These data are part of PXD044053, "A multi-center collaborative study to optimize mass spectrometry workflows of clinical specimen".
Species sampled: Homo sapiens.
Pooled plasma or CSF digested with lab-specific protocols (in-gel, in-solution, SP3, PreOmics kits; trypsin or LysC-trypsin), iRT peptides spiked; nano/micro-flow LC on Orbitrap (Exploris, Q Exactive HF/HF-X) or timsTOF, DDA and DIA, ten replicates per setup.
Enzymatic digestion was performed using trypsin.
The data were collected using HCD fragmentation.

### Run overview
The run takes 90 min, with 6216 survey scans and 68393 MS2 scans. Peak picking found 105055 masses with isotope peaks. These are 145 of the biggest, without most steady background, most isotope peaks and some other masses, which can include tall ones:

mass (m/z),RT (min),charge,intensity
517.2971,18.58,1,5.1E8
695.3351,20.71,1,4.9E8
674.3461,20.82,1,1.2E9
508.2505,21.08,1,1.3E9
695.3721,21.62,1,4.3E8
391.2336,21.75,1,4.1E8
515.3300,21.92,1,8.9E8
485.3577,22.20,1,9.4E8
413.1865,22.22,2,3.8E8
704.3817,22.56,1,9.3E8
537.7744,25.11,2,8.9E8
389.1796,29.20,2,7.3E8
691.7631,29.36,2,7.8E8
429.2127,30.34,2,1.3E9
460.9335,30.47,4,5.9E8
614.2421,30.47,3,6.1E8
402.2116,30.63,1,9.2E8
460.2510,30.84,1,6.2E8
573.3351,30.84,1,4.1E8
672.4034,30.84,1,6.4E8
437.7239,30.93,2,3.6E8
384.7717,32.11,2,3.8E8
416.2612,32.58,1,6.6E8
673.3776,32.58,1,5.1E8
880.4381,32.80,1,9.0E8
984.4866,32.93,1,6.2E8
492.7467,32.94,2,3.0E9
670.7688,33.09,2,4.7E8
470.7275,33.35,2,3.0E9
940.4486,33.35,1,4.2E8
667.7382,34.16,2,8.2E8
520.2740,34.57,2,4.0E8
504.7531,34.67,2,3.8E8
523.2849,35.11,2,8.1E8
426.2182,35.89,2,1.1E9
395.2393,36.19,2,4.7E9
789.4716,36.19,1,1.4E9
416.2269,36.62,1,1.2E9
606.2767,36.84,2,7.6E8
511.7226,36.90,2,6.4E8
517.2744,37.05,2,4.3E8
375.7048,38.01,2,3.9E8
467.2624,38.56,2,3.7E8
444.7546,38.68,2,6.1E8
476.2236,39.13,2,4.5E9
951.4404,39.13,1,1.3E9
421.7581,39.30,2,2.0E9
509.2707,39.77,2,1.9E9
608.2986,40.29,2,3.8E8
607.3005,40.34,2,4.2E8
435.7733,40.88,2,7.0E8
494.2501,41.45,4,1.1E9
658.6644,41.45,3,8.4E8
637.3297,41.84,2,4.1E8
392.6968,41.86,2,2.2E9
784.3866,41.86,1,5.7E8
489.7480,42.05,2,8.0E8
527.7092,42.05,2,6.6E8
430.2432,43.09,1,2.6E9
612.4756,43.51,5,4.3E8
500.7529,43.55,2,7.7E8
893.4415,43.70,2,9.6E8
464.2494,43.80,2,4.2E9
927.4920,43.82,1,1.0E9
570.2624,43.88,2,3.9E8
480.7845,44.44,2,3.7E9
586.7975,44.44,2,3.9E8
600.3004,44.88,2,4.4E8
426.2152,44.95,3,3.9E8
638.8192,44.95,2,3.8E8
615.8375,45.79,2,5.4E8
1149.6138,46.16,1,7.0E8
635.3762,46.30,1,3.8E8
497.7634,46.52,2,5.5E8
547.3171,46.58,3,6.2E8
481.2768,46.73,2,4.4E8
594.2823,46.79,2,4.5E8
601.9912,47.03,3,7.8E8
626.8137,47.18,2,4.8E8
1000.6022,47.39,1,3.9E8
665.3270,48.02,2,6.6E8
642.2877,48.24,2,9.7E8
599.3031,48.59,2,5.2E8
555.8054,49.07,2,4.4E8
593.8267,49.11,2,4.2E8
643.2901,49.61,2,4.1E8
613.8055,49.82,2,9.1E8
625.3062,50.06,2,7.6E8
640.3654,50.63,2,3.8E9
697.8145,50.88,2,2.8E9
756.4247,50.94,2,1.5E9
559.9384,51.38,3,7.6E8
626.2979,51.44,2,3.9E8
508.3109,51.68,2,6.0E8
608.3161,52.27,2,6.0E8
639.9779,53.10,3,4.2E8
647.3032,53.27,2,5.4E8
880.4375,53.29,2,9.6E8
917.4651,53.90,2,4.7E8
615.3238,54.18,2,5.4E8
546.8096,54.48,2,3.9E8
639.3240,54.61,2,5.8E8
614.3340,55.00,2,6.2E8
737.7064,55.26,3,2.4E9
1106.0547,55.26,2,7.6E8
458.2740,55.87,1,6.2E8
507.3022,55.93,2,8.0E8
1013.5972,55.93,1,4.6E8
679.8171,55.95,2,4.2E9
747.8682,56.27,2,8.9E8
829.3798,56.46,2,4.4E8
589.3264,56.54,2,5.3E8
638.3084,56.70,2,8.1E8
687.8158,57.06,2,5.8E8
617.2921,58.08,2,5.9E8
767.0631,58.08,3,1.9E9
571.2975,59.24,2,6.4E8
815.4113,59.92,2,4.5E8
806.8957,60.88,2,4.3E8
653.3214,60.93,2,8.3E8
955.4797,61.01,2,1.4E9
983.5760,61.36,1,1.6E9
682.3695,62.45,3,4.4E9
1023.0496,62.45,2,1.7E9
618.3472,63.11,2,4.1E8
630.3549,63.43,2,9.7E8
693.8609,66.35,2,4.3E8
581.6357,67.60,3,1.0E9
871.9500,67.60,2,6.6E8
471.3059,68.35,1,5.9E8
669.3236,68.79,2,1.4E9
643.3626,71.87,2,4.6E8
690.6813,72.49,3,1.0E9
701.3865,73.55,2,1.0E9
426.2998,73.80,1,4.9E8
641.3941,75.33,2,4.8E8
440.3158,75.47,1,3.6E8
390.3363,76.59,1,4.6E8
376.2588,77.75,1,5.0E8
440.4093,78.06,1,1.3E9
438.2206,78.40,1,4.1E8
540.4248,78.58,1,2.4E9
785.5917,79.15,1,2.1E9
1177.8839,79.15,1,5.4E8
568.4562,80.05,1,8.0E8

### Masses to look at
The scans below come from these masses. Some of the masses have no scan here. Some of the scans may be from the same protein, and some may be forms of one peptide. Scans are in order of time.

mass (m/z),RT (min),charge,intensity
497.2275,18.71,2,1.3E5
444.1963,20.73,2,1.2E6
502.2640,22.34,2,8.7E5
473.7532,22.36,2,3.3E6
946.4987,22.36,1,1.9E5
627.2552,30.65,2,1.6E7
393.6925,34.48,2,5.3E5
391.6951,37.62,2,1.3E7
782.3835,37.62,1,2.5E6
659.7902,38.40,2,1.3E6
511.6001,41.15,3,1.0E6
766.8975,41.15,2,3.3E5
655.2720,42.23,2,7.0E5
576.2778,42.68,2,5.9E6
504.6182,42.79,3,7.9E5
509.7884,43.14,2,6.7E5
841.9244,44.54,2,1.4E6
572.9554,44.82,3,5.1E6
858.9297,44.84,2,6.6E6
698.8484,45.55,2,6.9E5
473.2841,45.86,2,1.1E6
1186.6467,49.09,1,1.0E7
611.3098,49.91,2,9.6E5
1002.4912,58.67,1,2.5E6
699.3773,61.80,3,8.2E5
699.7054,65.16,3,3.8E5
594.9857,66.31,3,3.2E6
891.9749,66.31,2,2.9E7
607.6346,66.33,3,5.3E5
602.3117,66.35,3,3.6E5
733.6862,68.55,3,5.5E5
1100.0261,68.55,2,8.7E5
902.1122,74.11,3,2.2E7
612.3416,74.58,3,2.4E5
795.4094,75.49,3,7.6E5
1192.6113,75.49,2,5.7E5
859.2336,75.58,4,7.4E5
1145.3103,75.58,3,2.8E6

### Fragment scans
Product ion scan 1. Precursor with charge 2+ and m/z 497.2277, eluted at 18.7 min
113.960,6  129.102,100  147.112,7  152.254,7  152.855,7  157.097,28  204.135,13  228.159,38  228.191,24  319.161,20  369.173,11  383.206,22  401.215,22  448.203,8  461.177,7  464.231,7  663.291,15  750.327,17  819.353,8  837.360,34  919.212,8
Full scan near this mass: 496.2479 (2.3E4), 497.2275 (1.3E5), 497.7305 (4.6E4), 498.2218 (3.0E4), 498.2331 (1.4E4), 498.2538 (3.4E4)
Assignment: GVSSSQEN[Deamidated]GK
Est. probability: 99%
Protein: Cell adhesion molecule 4 (CADM4, Q8NFZ8)
What each peak is:
mz,ion
129.102,a2
147.112,y1
157.097,b2
204.135,y2
319.161,y3
448.203,y4
663.291,y6
750.327,y7
819.353,y8-H2O
837.360,y8

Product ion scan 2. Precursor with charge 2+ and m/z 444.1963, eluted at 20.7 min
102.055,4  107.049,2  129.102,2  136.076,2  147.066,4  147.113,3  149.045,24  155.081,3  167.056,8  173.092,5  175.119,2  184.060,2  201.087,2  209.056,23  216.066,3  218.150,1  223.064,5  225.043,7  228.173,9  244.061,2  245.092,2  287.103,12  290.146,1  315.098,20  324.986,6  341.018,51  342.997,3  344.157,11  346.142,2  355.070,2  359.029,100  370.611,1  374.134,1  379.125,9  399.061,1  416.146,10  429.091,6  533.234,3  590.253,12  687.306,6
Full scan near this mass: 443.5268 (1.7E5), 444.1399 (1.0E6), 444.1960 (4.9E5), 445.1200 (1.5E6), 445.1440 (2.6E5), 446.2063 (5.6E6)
Assignment: AEPGGGEDR
Est. probability: 90%
Protein: VPS10 domain-containing receptor SorCS2 (SORCS2, Q96PQ0)
What each peak is:
mz,ion
102.055,Imm-E
173.092,a2
175.119,y1
201.087,b2
290.146,y2
344.157,y7²⁺
533.234,y5
590.253,y6
687.306,y7

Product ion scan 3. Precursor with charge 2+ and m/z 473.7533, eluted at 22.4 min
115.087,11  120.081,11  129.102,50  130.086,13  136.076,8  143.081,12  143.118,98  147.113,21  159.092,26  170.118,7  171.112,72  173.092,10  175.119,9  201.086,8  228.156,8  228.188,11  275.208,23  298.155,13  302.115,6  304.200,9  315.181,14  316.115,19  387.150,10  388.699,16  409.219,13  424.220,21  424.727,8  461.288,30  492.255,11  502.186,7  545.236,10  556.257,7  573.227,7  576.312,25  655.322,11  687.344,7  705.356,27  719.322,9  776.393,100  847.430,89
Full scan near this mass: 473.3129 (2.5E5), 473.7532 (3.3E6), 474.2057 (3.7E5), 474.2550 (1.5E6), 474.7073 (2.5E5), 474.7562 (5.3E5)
Assignment: VAAEDWKK
Est. probability: 99%
Protein: Immunoglobulin alpha-2 heavy chain (P0DOX2) (or a close relative)
What each peak is:
mz,ion
115.087,int(AA-CO)
129.102,y1-H2O
130.086,y1-NH3
143.081,int(AA)
143.118,a2
147.113,y1
159.092,Imm-W
171.112,b2
173.092,int(AE-CO)
201.086,int(AE)
275.208,y2
302.115,int(DW)
315.181,int(WK)
316.115,int(AED)
387.150,int(AAED)
388.699,y6²⁺
424.220,y7²⁺
461.288,y3
576.312,y4
687.344,y5-H2O
705.356,y5
776.393,y6
847.430,y7

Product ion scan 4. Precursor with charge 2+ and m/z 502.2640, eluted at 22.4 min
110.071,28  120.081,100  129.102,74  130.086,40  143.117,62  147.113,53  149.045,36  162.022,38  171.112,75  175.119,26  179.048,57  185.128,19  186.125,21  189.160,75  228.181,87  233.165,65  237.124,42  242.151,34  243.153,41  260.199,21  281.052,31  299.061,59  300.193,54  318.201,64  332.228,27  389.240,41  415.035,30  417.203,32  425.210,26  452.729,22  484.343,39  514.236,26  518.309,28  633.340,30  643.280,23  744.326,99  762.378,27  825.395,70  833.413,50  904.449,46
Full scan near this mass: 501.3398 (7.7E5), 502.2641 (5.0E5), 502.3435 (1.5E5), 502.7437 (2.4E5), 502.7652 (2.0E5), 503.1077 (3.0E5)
Against scan 3, this peptide measures about 57.02 Da heavier. Recurring here: scan 3's b2 and y1. Shifted by that mass: that scan's y2 to 332.228, y3 to 518.309, y4 to 633.340, y5 to 762.378, y6 to 833.413.
Assignment: VAAEDWK[Carbamidomethyl]K
Est. probability: 90%
Protein: Immunoglobulin alpha-2 heavy chain (P0DOX2) (or a close relative)
What each peak is:
mz,ion
129.102,y1-H2O
130.086,y1-NH3
143.117,a2
147.113,y1
171.112,b2
242.151,b3
332.228,y2
452.729,y7²⁺
518.309,y3
633.340,y4
762.378,y5
833.413,y6
904.449,y7

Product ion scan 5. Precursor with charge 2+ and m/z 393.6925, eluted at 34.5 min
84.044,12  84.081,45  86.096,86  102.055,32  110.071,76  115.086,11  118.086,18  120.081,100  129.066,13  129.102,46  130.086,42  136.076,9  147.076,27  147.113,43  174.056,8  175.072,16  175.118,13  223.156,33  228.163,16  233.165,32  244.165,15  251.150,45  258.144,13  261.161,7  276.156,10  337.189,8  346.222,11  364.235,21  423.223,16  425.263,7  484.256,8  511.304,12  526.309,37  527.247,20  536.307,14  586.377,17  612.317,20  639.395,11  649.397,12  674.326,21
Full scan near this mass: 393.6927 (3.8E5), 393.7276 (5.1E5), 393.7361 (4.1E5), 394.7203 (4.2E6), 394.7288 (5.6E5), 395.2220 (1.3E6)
Assignment: SSGAFW[Trp->Kynurenin]K
Est. probability: 90%
Protein: Zinc-alpha-2-glycoprotein (AZGP1, P25311)
What each peak is:
mz,ion
84.081,Imm-K-NH3
120.081,Imm-F
129.102,y1-H2O
130.086,y1-NH3
147.076,a2
147.113,y1
175.072,b2
337.189,y2
484.256,y3
612.317,y5

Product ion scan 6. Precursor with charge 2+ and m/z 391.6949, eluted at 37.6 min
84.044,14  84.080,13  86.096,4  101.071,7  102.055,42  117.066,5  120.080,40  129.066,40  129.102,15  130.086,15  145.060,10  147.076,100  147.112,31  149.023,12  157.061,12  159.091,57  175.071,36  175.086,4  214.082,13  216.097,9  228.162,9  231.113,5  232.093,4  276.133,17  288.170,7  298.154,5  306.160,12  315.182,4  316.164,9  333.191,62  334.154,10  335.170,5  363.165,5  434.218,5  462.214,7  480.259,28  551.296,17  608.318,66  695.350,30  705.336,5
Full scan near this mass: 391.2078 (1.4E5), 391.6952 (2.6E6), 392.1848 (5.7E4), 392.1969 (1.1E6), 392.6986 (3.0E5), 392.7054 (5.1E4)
Against scan 5, the neutral mass is about 4.00 Da lighter. Recurring here: that scan's b2 and y1. Shifted by that mass: scan 5's y2 to 333.191, y3 to 480.259, y5 to 608.318.
Assignment: SSGAFWK
Est. probability: 99%
Protein: Zinc-alpha-2-glycoprotein (AZGP1, P25311)
What each peak is:
mz,ion
84.080,Imm-K-NH3
101.071,int(GA-CO)
117.066,int(SG-CO)
120.080,Imm-F
129.066,int(GA)
129.102,y1-H2O
130.086,y1-NH3
145.060,int(SG)
147.076,a2
147.112,y1
157.061,b2-H2O
159.091,Imm-W
175.071,b2
214.082,b3-H2O
216.097,int(SGA)
232.093,b3
276.133,int(GAF)
306.160,int(FW-CO)
315.182,y2-H2O
316.164,y2-NH3
333.191,y2
334.154,int(FW)
363.165,int(SGAF)
462.214,int(GAFW)
480.259,y3
551.296,y4
608.318,y5
695.350,y6

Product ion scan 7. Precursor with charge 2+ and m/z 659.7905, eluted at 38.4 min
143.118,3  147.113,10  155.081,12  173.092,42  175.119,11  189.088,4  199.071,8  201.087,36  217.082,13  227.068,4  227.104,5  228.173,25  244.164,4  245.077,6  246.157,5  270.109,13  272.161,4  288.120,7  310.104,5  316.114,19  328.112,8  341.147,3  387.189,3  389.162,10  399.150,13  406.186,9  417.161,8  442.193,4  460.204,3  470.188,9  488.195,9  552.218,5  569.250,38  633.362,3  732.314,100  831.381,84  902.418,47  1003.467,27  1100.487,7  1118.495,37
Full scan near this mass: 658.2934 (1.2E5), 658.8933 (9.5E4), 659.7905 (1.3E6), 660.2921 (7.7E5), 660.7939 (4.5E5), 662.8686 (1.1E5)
Assignment: AEDTAVYYC[Carbamidomethyl]AR
Est. probability: 99%
Protein: Immunoglobulin alpha-2 heavy chain (P0DOX2) (or a close relative)
What each peak is:
mz,ion
173.092,a2
175.119,y1
189.088,int(DT-CO)
199.071,int(DT-H2O)
201.087,b2
217.082,int(DT)
227.068,int(ED-H2O)
245.077,int(ED)
246.157,y2
272.161,int(TAV)
288.120,a3
316.114,b3
387.189,int(DTAV)
389.162,y3-NH3
399.150,b4-H2O
406.186,y3
417.161,b4
460.204,a5
470.188,b5-H2O
488.195,b5
552.218,y4-NH3
569.250,y4
732.314,y5
831.381,y6
902.418,y7
1003.467,y8
1100.487,y9-H2O
1118.495,y9

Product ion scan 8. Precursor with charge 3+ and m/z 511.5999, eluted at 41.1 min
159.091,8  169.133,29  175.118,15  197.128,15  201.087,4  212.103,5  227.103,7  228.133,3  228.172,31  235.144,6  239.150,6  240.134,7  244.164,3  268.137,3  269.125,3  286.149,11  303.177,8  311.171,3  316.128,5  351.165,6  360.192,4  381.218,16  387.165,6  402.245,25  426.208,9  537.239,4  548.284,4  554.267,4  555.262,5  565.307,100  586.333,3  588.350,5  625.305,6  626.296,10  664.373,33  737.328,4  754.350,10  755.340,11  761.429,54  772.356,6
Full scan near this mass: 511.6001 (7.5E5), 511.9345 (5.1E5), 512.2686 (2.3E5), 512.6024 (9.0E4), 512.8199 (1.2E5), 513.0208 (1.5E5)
Assignment: QKWEAEPVYVQR
Est. probability: 99%
Protein: Zinc-alpha-2-glycoprotein (AZGP1, P25311)
What each peak is:
mz,ion
159.091,Imm-W
169.133,int(PV-CO)
175.118,y1
197.128,int(PV)
201.087,int(EA)
227.103,int(EP)
228.133,int(VQ)
239.150,b2-H2O
240.134,b2-NH3
286.149,y2-NH3
303.177,y2
316.128,int(WE)
360.192,int(PVY)
381.218,y6²⁺
387.165,int(WEA)
402.245,y3
426.208,b3-NH3
548.284,y4-NH3
554.267,b4-H2O
565.307,y4
625.305,b5-H2O
626.296,b5-NH3
664.373,y5
754.350,b6-H2O
755.340,b6-NH3
761.429,y6
772.356,b6

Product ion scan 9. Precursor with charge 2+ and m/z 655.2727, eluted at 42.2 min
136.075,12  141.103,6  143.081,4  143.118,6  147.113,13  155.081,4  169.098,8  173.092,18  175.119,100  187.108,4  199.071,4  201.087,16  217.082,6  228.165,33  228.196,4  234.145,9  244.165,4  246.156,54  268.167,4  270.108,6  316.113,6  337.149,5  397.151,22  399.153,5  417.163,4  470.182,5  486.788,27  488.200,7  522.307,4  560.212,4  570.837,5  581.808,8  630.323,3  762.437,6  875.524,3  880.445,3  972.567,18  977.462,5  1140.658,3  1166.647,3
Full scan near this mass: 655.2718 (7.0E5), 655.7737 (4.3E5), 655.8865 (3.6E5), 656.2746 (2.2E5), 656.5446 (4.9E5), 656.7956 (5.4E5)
Compared with scan 7, this peptide measures about 9.04 Da lighter. Recurring here: scan 7's b2, b3, b4, b5, y1 and y2. Moved by the same mass: scan 7's y3 to 397.151, y4 to 560.212.
Assignment: AEDTAVYYC[Trioxidation]AR
Est. probability: 90%
Protein: Immunoglobulin alpha-2 heavy chain (P0DOX2) (or a close relative)
What each peak is:
mz,ion
136.075,Imm-Y
173.092,a2
175.119,y1
199.071,int(DT-H2O)
201.087,b2
217.082,int(DT)
246.156,y2
316.113,b3
397.151,y3
399.153,b4-H2O
417.163,b4
470.182,b5-H2O
488.200,b5
560.212,y4

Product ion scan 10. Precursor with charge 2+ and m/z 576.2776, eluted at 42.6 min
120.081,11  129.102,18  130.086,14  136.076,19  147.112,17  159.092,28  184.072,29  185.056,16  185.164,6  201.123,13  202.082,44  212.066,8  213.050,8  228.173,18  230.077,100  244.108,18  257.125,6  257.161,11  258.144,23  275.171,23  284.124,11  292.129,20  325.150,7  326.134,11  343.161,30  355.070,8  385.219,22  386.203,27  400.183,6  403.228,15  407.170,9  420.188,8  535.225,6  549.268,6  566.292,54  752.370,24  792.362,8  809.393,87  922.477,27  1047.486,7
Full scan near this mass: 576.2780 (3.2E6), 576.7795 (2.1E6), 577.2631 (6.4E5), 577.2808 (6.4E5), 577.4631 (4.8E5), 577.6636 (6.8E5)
Assignment: NDLGWYQQK
Est. probability: 99%
Protein: Immunoglobulin kappa variable 1-6 (IGKV1-6, A0A0C4DH72) (or a close relative)
What each peak is:
mz,ion
129.102,y1-H2O
130.086,y1-NH3
136.076,Imm-Y
147.112,y1
159.092,Imm-W
202.082,a2
212.066,b2-H2O
213.050,b2-NH3
230.077,b2
244.108,int(GW)
257.125,int(QQ)
257.161,y2-H2O
258.144,y2-NH3
275.171,y2
292.129,int(YQ)
325.150,b3-H2O
326.134,b3-NH3
343.161,b3
385.219,y3-H2O
386.203,y3-NH3
400.183,b4
403.228,y3
407.170,int(GWY)
420.188,int(YQQ)
535.225,int(GWYQ)
549.268,y4-NH3
566.292,y4
752.370,y5
792.362,y6-NH3
809.393,y6
922.477,y7

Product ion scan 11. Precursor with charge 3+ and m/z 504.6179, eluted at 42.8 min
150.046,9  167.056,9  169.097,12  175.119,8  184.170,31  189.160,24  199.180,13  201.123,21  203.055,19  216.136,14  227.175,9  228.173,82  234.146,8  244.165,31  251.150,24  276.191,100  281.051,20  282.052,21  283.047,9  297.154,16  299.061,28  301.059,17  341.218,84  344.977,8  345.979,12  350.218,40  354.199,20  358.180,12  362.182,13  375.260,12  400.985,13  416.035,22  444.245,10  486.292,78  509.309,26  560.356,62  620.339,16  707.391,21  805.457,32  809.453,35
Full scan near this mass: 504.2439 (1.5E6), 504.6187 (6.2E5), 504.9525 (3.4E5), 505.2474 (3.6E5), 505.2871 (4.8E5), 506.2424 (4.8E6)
Assignment: LHVPLM[Oxidation]PAQPAPPK
Est. probability: 99%
Protein: Coagulation factor XII (F12, P00748)
What each peak is:
mz,ion
244.165,y2
251.150,b2
297.154,int(PAQ)
341.218,y3
350.218,b3
354.199,b6²⁺
358.180,int(PLM[Oxidation])
509.309,y5
560.356,b5
620.339,y6-NH3
707.391,b6
805.457,y8

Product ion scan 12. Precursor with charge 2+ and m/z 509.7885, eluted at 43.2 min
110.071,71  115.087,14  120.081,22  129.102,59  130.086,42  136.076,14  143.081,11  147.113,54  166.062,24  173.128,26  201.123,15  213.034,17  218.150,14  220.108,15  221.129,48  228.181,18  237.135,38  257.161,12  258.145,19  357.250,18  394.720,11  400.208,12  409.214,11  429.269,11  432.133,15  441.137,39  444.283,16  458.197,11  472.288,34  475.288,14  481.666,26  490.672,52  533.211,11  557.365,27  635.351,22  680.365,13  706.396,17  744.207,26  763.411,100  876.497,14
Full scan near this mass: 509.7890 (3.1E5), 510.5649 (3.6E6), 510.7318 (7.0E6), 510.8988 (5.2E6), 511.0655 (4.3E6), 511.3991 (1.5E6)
Assignment: AAIGAYPLSR
Est. probability: 99%
Protein: Neuron-specific vesicular protein calcyon (CALY, Q9NYX4)
What each peak is:
mz,ion
115.087,a2
136.076,Imm-Y
143.081,b2
472.288,y4
635.351,y5
706.396,y6
763.411,y7
876.497,y8

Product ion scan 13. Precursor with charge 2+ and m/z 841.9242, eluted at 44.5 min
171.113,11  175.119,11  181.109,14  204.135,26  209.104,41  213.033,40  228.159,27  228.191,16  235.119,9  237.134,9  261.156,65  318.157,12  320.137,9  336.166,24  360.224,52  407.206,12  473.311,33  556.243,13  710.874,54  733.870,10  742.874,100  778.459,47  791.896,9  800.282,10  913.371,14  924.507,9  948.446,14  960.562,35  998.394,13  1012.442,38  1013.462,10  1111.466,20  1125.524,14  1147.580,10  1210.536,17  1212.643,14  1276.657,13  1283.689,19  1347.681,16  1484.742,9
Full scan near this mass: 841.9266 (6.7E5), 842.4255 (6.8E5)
Assignment: TPHAEDM[Oxidation]AELVIVGGK
Est. probability: 99%
Protein: Cadherin-13 (CDH13, P55290)
What each peak is:
mz,ion
171.113,a2
181.109,int(HA-CO)
204.135,y2
209.104,int(HA)
235.119,int(PH)
261.156,y3
318.157,b3-H2O
336.166,b3
360.224,y4
407.206,b4
473.311,y5
556.243,b10²⁺
710.874,y14-CH4SO²⁺
733.870,y14-H2O²⁺
742.874,y14²⁺
998.394,b9
1111.466,b10
1147.580,y11
1210.536,b11
1212.643,y12-CH4SO
1276.657,y12
1283.689,y13-CH4SO
1347.681,y13
1484.742,y14

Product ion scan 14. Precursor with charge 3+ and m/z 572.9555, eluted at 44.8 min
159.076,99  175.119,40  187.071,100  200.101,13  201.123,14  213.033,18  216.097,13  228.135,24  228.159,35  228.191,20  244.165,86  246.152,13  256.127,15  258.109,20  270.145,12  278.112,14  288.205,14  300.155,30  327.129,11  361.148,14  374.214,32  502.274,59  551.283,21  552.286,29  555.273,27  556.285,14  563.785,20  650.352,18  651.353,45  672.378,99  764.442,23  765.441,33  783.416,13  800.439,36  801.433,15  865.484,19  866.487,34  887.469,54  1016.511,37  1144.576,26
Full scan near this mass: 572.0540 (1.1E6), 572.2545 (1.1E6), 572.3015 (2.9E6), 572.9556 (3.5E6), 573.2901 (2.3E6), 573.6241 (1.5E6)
Assignment: DALSSVQESQVAQQAR
Est. probability: 99%
Protein: Apolipoprotein C-III (APOC3, P02656)
What each peak is:
mz,ion
159.076,a2
175.119,y1
187.071,b2
200.101,int(AQ)
201.123,int(LS)
216.097,int(SQ)
228.135,int(VQ)
258.109,int(QE)
300.155,b3
374.214,y3
502.274,y4
555.273,b6-H2O
556.285,y5-NH3
563.785,y10-H2O²⁺
672.378,y6
783.416,y7-NH3
800.439,y7
887.469,y8
1016.511,y9
1144.576,y10

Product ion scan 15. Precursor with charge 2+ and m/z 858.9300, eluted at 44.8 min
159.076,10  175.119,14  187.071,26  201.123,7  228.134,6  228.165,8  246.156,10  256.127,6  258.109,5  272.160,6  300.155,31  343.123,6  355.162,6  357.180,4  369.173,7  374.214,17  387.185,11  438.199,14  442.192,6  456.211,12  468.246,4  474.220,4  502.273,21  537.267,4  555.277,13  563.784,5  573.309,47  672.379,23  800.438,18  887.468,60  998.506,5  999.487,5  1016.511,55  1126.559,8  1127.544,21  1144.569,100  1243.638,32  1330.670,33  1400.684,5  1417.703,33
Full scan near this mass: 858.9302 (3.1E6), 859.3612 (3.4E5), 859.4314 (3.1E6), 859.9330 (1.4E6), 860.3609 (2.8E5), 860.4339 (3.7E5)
The same neutral mass as scan 14, at another charge and at about the same time. The peaks in common include that scan's b3, y1, y3, y4, y6, y7, y8 and y9.
Assignment: DALSSVQESQVAQQAR
Est. probability: 99%
Protein: Apolipoprotein C-III (APOC3, P02656)
What each peak is:
mz,ion
159.076,a2
175.119,y1
187.071,b2
201.123,int(LS)
228.134,int(VQ)
246.156,y2
258.109,int(QE)
272.160,a3
300.155,b3
357.180,int(VQE)
369.173,b4-H2O
374.214,y3
387.185,b4
456.211,b5-H2O
474.220,b5
502.273,y4
555.277,b6-H2O
563.784,y10-H2O²⁺
573.309,y5
672.379,y6
800.438,y7
887.468,y8
998.506,y9-H2O
999.487,y9-NH3
1016.511,y9
1127.544,y10-NH3
1243.638,y11
1330.670,y12
1400.684,y13-NH3
1417.703,y13

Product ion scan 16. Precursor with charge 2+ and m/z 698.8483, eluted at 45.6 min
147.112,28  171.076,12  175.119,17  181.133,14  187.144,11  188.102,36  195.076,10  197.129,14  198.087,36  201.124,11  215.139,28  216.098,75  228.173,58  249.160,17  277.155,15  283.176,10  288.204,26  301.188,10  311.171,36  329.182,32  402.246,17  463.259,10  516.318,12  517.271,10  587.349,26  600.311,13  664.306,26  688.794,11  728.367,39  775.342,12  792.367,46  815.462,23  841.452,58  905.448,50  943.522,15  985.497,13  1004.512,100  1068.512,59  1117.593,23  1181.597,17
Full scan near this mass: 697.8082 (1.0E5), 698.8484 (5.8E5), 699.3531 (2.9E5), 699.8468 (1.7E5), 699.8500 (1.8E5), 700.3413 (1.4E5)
Assignment: NTLYLQM[Oxidation]N[Deamidated]NLR
Est. probability: 90%
Other candidates: NTLYLQM[Oxidation]NN[Deamidated]LR (5%)
The fragments leave the site open.
Protein: Probable non-functional immunoglobulin heavy variable 3-38 (IGHV3-38, A0A0C4DH36)
What each peak is, taking the likeliest candidate:
mz,ion
175.119,y1
187.144,int(TL-CO)
188.102,a2
197.129,int(TL-H2O)
198.087,b2-H2O
215.139,int(TL)
216.098,b2
249.160,int(LY-CO)
277.155,int(LY)
288.204,y2
301.188,a3
311.171,b3-H2O
329.182,b3
402.246,y3
517.271,y4
600.311,y5-CH4SO
664.306,y5
728.367,y6-CH4SO
775.342,y6-NH3
792.367,y6
841.452,y7-CH4SO
905.448,y7
1004.512,y8-CH4SO
1068.512,y8
1117.593,y9-CH4SO
1181.597,y9

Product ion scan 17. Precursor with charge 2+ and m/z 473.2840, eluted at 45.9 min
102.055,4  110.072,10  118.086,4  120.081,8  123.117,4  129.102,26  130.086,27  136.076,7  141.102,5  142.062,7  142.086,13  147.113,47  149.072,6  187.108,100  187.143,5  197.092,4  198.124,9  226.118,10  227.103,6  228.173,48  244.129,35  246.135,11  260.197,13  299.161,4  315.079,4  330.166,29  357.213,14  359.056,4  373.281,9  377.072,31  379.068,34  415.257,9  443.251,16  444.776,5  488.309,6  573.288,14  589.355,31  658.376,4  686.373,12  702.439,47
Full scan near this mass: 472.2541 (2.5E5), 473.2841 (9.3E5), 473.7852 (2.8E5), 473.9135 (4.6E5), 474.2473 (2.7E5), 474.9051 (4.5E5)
Assignment: KDLESIIK
Est. probability: 98%
Protein: Nebulette (NEBL, O76041)
What each peak is:
mz,ion
102.055,Imm-E
129.102,y1-H2O
130.086,y1-NH3
147.113,y1
226.118,b2-H2O
227.103,b2-NH3
244.129,b2
260.197,y2
330.166,int(LES)
357.213,b3
373.281,y3
443.251,int(LESI)
573.288,b5
589.355,y5
658.376,a6
686.373,b6
702.439,y6

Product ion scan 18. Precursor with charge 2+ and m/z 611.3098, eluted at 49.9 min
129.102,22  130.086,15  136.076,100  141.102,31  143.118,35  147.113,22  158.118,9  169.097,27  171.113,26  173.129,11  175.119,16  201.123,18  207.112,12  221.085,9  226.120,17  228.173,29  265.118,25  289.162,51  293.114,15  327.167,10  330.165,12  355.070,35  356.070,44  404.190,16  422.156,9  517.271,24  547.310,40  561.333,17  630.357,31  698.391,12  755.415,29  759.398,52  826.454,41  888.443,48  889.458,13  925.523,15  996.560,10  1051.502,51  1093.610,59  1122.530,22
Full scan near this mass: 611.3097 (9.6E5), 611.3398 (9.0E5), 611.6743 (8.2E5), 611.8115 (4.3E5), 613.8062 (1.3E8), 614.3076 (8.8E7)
Assignment: VAYEELLDNR
Est. probability: 99%
Protein: Isoform 3 of Seizure 6-like protein 2 (SEZ6L2, Q6UXD5-3) (or a close relative)
What each peak is:
mz,ion
136.076,Imm-Y
143.118,a2
171.113,b2
175.119,y1
265.118,int(YE-CO)
289.162,y2
293.114,int(YE)
404.190,y3
422.156,int(YEE)
517.271,y4
630.357,y5
759.398,y6
888.443,y7
1051.502,y8
Probably co-isolated: APQTVELPAVAGHTLTAR, charge 3, m/z 611.34; its peaks: b2 169.097, y5 561.333, y6 698.391, y7 755.415, y8 826.454, y9 925.523, y10 996.560, y11 1093.610

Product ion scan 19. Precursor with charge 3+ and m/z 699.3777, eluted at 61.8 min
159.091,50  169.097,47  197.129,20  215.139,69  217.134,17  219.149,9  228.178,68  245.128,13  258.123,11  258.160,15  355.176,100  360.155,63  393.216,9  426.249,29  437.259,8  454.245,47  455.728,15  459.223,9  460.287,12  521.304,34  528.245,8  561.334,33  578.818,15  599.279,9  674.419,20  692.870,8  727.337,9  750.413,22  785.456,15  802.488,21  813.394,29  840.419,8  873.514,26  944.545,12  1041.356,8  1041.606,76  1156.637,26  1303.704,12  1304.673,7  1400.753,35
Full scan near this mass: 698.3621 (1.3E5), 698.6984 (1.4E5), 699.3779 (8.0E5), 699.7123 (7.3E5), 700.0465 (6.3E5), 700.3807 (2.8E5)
Assignment: EIPAWVPFDPAAQITK[Carbamidomethyl]QK
Est. probability: 65%
Other candidates: EIPAWVPFDPAAQITKQK[Carbamidomethyl] (5%)
The fragments leave the site open.
Protein: Zinc-alpha-2-glycoprotein (AZGP1, P25311), if the peptide is right
What each peak is, taking the likeliest candidate:
mz,ion
159.091,Imm-W
169.097,int(PA)
197.129,int(VP)
215.139,a2
217.134,int(PF-CO)
245.128,int(PF)
258.123,int(AW)
355.176,int(PAW)
360.155,int(PFD)
393.216,b4-H2O
437.259,y7²⁺
454.245,int(PAWV)
459.223,int(VPFD)
460.287,y3
521.304,y9²⁺
528.245,int(PFDPA)
561.334,y4
578.818,y10²⁺
599.279,int(PFDPAA)
674.419,y5
750.413,y13²⁺
785.456,y6-NH3
802.488,y6
873.514,y7
944.545,y8
1041.606,y9
1156.637,y10
1303.704,y11
1400.753,y12

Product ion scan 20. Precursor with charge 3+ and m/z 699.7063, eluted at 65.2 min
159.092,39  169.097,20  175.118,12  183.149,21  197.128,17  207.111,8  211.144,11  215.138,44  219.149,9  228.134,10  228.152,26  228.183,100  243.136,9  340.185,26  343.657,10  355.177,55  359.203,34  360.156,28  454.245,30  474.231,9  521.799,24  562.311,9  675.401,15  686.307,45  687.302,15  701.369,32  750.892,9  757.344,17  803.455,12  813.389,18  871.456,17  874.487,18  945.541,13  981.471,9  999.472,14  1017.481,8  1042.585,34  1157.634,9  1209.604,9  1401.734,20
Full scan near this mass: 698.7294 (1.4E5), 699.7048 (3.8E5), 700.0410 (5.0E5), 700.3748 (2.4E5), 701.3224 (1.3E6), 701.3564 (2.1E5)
Assignment: EIPAWVPFDPAAQITK[Carboxymethyl]QK
Est. probability: 65%
Other candidates: EIPAWVPFDPAAQITKQK[Carboxymethyl] (5%)
The fragments leave the site open.
Protein: Zinc-alpha-2-glycoprotein (AZGP1, P25311), if the peptide is right
What each peak is, taking the likeliest candidate:
mz,ion
159.092,Imm-W
215.138,a2
243.136,b2
340.185,b3
355.177,int(PAW)
360.156,int(PFD)
454.245,int(PAWV)
521.799,y9²⁺
562.311,y4
675.401,y5
701.369,y12²⁺
750.892,y13²⁺
803.455,y6
874.487,y7
945.541,y8
1042.585,y9
1157.634,y10
1401.734,y12

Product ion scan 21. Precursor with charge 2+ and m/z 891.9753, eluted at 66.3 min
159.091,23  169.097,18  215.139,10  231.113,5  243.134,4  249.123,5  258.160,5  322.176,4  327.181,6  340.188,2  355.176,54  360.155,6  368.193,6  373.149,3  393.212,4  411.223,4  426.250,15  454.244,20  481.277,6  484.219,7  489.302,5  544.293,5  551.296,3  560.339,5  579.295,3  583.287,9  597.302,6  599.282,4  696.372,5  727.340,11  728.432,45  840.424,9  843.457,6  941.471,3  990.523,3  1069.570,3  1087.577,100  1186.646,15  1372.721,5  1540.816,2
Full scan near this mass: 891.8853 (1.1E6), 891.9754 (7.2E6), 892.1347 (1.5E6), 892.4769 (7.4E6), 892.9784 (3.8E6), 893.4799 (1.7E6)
Assignment: EIPAWVPFDPAAQITK
Est. probability: 99%
Protein: Zinc-alpha-2-glycoprotein (AZGP1, P25311)
What each peak is:
mz,ion
159.091,Imm-W
169.097,int(PA)
215.139,a2
243.134,b2
322.176,b3-H2O
340.188,b3
355.176,int(PAW)
360.155,int(PFD)
368.193,int(PAAQ)
393.212,b4-H2O
411.223,b4
454.244,int(PAWV)
481.277,int(PAAQI)
489.302,y4
544.293,y10²⁺
551.296,int(PAWVP)
560.339,y5
579.295,b5-H2O
597.302,b5
599.282,int(PFDPAA)
696.372,b6
728.432,y7
843.457,y8
990.523,y9
1069.570,y10-H2O
1087.577,y10
1186.646,y11
1372.721,y12
1540.816,y14

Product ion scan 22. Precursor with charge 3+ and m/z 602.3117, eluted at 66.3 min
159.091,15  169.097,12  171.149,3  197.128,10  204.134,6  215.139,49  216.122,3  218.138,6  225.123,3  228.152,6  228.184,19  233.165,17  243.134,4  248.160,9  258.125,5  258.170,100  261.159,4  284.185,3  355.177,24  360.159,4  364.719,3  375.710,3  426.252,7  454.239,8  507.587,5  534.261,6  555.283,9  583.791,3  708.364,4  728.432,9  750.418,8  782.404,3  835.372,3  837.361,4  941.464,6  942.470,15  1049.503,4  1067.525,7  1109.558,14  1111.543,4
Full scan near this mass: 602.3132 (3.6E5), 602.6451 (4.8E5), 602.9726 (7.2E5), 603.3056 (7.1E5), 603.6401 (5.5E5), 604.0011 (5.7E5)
Assignment: EIPAWVPFDPAAQITK with a sodium ion in place of a proton (+21.982 Da) (unlocalised)
Est. probability: 35%
Protein: Zinc-alpha-2-glycoprotein (AZGP1, P25311), if the peptide is right
What each peak is:
mz,ion
159.091,Imm-W
215.139,a2
225.123,b2-H2O
243.134,b2
248.160,y2
355.177,int(PAW)
364.719,y7²⁺
555.283,y10²⁺
728.432,y7
1109.558,y10

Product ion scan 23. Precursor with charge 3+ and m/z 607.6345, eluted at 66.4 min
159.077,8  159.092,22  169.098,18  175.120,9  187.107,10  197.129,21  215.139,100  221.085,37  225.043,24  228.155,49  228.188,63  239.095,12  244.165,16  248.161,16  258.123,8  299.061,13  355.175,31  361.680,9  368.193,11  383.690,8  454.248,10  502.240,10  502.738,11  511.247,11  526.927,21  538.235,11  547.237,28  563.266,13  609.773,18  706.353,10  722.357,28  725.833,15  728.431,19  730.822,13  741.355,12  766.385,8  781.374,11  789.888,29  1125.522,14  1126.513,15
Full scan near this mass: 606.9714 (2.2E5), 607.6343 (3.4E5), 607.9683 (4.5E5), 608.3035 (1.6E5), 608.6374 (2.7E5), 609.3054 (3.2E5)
Assignment: EIPAWVPFDPAAQITK with a calcium ion in place of two protons (+37.947 Da) (unlocalised)
Est. probability: 40%
Protein: Zinc-alpha-2-glycoprotein (AZGP1, P25311), if the peptide is right
What each peak is:
mz,ion
159.092,Imm-W
215.139,a2
248.161,y2
355.175,int(PAW)
368.193,int(PAAQ)
454.248,int(PAWV)
526.927,y14³⁺
563.266,y10²⁺
728.431,y7
741.355,y13²⁺
781.374,y14-NH3²⁺
789.888,y14²⁺
1125.522,y10

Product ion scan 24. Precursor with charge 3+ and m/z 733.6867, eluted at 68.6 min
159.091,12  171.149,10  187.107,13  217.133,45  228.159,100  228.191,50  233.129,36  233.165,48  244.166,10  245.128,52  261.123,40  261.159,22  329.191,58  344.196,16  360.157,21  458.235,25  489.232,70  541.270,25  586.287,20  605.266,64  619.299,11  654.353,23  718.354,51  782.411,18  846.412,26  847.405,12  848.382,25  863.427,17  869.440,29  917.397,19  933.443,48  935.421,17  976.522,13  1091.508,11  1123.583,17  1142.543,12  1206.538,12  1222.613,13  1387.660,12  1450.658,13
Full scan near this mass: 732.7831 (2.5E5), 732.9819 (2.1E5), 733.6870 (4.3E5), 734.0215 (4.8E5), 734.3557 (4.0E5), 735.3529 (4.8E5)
Assignment: LFPYLDPFDSASQLM[Oxidation]EPGR
Est. probability: 99%
Protein: Iduronate 2-sulfatase (IDS, P22304)
What each peak is:
mz,ion
233.165,a2
261.159,b2
329.191,y3
360.157,int(DPF)
458.235,y4
489.232,int(PYLD)
541.270,y5-CH4SO
586.287,int(PYLDP)
605.266,y5
654.353,y6-CH4SO
718.354,y6
782.411,y7-CH4SO
846.412,y7
869.440,y8-CH4SO
933.443,y8
1091.508,y10
1142.543,y11-CH4SO
1206.538,y11
1450.658,y13

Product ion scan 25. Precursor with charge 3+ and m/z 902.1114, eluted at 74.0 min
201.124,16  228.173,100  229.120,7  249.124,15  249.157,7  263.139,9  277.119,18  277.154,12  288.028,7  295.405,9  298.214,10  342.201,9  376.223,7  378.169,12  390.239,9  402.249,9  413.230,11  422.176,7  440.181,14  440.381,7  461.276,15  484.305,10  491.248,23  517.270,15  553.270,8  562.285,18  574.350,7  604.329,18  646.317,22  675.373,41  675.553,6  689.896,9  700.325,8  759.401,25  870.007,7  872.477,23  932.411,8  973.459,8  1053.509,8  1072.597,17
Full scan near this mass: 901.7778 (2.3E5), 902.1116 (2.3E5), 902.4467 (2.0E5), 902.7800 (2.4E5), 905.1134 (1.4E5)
Assignment: none found
Several fragments fit a peptide of similar m/z: EFYLFPTVFDENESLLLEDNIR, charge 3, m/z 901.78; its peaks: b2 277.119, y3 402.249, b3 440.181, y4 517.270, y5 646.317, y6 759.401, y9 1072.597

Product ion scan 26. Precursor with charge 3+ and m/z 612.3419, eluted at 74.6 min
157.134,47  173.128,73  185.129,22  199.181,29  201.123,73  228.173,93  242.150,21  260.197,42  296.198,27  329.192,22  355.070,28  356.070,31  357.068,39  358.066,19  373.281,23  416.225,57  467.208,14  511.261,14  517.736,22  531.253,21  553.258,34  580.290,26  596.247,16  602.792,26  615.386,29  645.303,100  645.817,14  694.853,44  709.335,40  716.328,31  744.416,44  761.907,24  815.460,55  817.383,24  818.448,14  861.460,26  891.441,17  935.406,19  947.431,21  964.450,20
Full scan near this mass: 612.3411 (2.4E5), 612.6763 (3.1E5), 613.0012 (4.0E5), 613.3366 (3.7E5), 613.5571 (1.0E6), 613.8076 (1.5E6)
Assignment: LSLLEELSLAENQLLK, carrying a sodium ion in place of a proton (+21.982 Da) at an undetermined site
Est. probability: 40%
Protein: Mimecan (OGN, P20774), if the peptide is right
What each peak is:
mz,ion
173.128,a2
201.123,b2
260.197,y2
296.198,b3-H2O
373.281,y3
615.386,y5
744.416,y6
815.460,y7
861.460,y15²⁺

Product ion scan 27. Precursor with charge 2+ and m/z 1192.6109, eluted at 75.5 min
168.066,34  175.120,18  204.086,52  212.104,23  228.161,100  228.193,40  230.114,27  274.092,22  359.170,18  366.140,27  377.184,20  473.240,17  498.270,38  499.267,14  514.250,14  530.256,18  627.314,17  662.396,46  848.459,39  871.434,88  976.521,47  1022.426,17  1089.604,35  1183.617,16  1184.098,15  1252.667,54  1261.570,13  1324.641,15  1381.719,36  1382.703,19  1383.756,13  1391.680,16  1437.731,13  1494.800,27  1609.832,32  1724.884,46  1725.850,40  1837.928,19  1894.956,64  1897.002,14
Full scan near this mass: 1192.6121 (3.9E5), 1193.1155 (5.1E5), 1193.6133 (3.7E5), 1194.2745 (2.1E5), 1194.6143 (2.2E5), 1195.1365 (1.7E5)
Assignment: QTFLGLDDLEYLQADFNLLR
Est. probability: 99%
Protein: SLIT and NTRK-like protein 1 (SLITRK1, Q96PX8)
What each peak is:
mz,ion
175.120,y1
212.104,b2-H2O
230.114,b2
359.170,b3-H2O
377.184,b3
473.240,b4-NH3
530.256,b5-NH3
662.396,y5
848.459,y7
976.521,y8
1089.604,y9
1183.617,precursor-H2O²⁺
1184.098,precursor-NH3²⁺
1252.667,y10
1381.719,y11
1391.680,b12-NH3
1494.800,y12
1609.832,y13
1837.928,y15
1894.956,y16

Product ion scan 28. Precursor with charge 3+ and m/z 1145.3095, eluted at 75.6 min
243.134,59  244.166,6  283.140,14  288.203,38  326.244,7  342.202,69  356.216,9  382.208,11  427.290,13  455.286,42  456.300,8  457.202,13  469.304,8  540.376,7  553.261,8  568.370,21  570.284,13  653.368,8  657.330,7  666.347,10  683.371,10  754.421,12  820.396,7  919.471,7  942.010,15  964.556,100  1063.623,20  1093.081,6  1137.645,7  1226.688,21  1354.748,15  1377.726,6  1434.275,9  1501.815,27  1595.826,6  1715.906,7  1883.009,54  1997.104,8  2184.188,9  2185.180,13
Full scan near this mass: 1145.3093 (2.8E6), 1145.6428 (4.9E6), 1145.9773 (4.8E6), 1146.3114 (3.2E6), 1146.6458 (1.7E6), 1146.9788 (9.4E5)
Assignment: LEVLILNDNLISTLPANVFQYVPITHLDLR
Est. probability: 99%
Protein: SLIT and NTRK-like protein 1 (SLITRK1, Q96PX8)
What each peak is:
mz,ion
243.134,b2
283.140,int(PAN)
288.203,y2
326.244,int(VLI)
342.202,b3
382.208,int(PANV)
427.290,a4
455.286,b4
457.202,int(LNDN)
540.376,a5
568.370,b5
653.368,y5
657.330,int(PANVFQ)
754.421,y6
942.010,y16²⁺
964.556,y8
1063.623,y9
1137.645,b10
1226.688,y10
1354.748,y11
1501.815,y12
1883.009,y16
2184.188,y19
2185.180,y19 isotope

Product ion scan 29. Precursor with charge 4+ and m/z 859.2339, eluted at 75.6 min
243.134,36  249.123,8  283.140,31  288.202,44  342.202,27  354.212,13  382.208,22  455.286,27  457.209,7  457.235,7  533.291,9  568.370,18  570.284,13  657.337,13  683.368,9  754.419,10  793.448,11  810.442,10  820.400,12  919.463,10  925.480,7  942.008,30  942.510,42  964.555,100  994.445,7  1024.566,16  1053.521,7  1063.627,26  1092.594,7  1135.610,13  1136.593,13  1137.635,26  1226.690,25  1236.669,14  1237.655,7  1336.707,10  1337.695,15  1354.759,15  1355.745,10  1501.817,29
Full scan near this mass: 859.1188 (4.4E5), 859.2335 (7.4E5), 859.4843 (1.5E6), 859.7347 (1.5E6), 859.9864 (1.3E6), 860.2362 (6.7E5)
The same neutral mass as scan 28, in a different charge state and at about the same time. The peaks in common include scan 28's y2, y6, y8, y9, y10, y11, y12 and y16²⁺.
Assignment: LEVLILNDNLISTLPANVFQYVPITHLDLR
Est. probability: 99%
Protein: SLIT and NTRK-like protein 1 (SLITRK1, Q96PX8)
What each peak is:
mz,ion
243.134,b2
283.140,int(PAN)
288.202,y2
342.202,b3
382.208,int(PANV)
455.286,b4
568.370,b5
657.337,int(PANVFQ)
754.419,y6
942.008,y16²⁺
942.510,y16²⁺ isotope
964.555,y8
1024.566,b9
1063.627,y9
1092.594,y19²⁺
1226.690,y10
1354.759,y11
1501.817,y12

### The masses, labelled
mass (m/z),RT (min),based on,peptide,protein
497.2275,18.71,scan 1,GVSSSQEN[Deamidated]GK,CADM4
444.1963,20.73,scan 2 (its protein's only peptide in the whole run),AEPGGGEDR,SORCS2 (rests on one peptide)
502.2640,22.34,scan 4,VAAEDWK[Carbamidomethyl]K,Immunoglobulin alpha-2 heavy chain (P0DOX2) (or a close relative)
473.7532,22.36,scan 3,VAAEDWKK,Immunoglobulin alpha-2 heavy chain (P0DOX2) (or a close relative)
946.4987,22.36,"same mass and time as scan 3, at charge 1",VAAEDWKK,Immunoglobulin alpha-2 heavy chain (P0DOX2) (or a close relative)
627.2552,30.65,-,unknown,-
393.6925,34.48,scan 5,SSGAFW[Trp->Kynurenin]K,AZGP1
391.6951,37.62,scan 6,SSGAFWK,AZGP1
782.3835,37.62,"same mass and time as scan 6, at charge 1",SSGAFWK,AZGP1
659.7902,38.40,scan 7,AEDTAVYYC[Carbamidomethyl]AR,Immunoglobulin alpha-2 heavy chain (P0DOX2) (or a close relative)
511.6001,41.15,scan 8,QKWEAEPVYVQR,AZGP1
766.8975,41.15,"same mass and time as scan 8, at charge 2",QKWEAEPVYVQR,AZGP1
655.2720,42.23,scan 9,AEDTAVYYC[Trioxidation]AR,Immunoglobulin alpha-2 heavy chain (P0DOX2) (or a close relative)
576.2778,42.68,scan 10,NDLGWYQQK,IGKV1-6 (or a close relative)
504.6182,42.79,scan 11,LHVPLM[Oxidation]PAQPAPPK,F12
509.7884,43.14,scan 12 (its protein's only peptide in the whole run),AAIGAYPLSR,CALY (rests on one peptide)
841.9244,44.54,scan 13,TPHAEDM[Oxidation]AELVIVGGK,CDH13
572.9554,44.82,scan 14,DALSSVQESQVAQQAR,APOC3
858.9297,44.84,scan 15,DALSSVQESQVAQQAR,APOC3
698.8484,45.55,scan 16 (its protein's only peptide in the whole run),NTLYLQM[Oxidation]N[Deamidated]NLR (site uncertain),IGHV3-38 (rests on one peptide)
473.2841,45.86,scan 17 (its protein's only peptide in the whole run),KDLESIIK,NEBL (rests on one peptide)
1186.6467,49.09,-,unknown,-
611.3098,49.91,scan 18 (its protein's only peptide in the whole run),VAYEELLDNR,SEZ6L2 (or a close relative) (rests on one peptide)
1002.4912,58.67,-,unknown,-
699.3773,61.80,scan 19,EIPAWVPFDPAAQITK[Carbamidomethyl]QK (uncertain),"AZGP1, if the peptide is right"
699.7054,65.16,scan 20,EIPAWVPFDPAAQITK[Carboxymethyl]QK (uncertain),"AZGP1, if the peptide is right"
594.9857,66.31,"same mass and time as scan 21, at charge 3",EIPAWVPFDPAAQITK,AZGP1
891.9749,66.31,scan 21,EIPAWVPFDPAAQITK,AZGP1
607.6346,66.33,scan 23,"EIPAWVPFDPAAQITK plus a calcium ion in place of two protons (+37.947 Da), site not determined (only a guess)","AZGP1, if the peptide is right"
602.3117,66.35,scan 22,"EIPAWVPFDPAAQITK, carrying a sodium ion in place of a proton (+21.982 Da) at an undetermined site (only a guess)","AZGP1, if the peptide is right"
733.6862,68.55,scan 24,LFPYLDPFDSASQLM[Oxidation]EPGR,IDS
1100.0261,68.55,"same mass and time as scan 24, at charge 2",LFPYLDPFDSASQLM[Oxidation]EPGR,IDS
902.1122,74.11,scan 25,unknown,-
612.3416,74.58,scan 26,LSLLEELSLAENQLLK with a sodium ion in place of a proton (+21.982 Da); the site is not settled (only a guess),"OGN, if the peptide is right"
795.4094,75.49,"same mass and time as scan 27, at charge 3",QTFLGLDDLEYLQADFNLLR,SLITRK1
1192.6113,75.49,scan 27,QTFLGLDDLEYLQADFNLLR,SLITRK1
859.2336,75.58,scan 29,LEVLILNDNLISTLPANVFQYVPITHLDLR,SLITRK1
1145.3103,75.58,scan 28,LEVLILNDNLISTLPANVFQYVPITHLDLR,SLITRK1

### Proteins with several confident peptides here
- Scans 3, 4, 7 and 9: 2 peptides of Immunoglobulin alpha-2 heavy chain (P0DOX2). These scans cover residues 87-97 and 402-409 of its 455 residues. Each could also come from a close relative.
- Scans 5, 6, 8 and 21: 3 peptides of Zinc-alpha-2-glycoprotein (AZGP1, P25311). These scans cover residues 130-136 and 150-177 of its 298 residues. Scans 19, 20, 22 and 23 may belong here too.
- Scans 27, 28 and 29: 2 peptides of SLIT and NTRK-like protein 1 (SLITRK1, Q96PX8). These scans cover residues 124-143 and 156-185 of its 696 residues.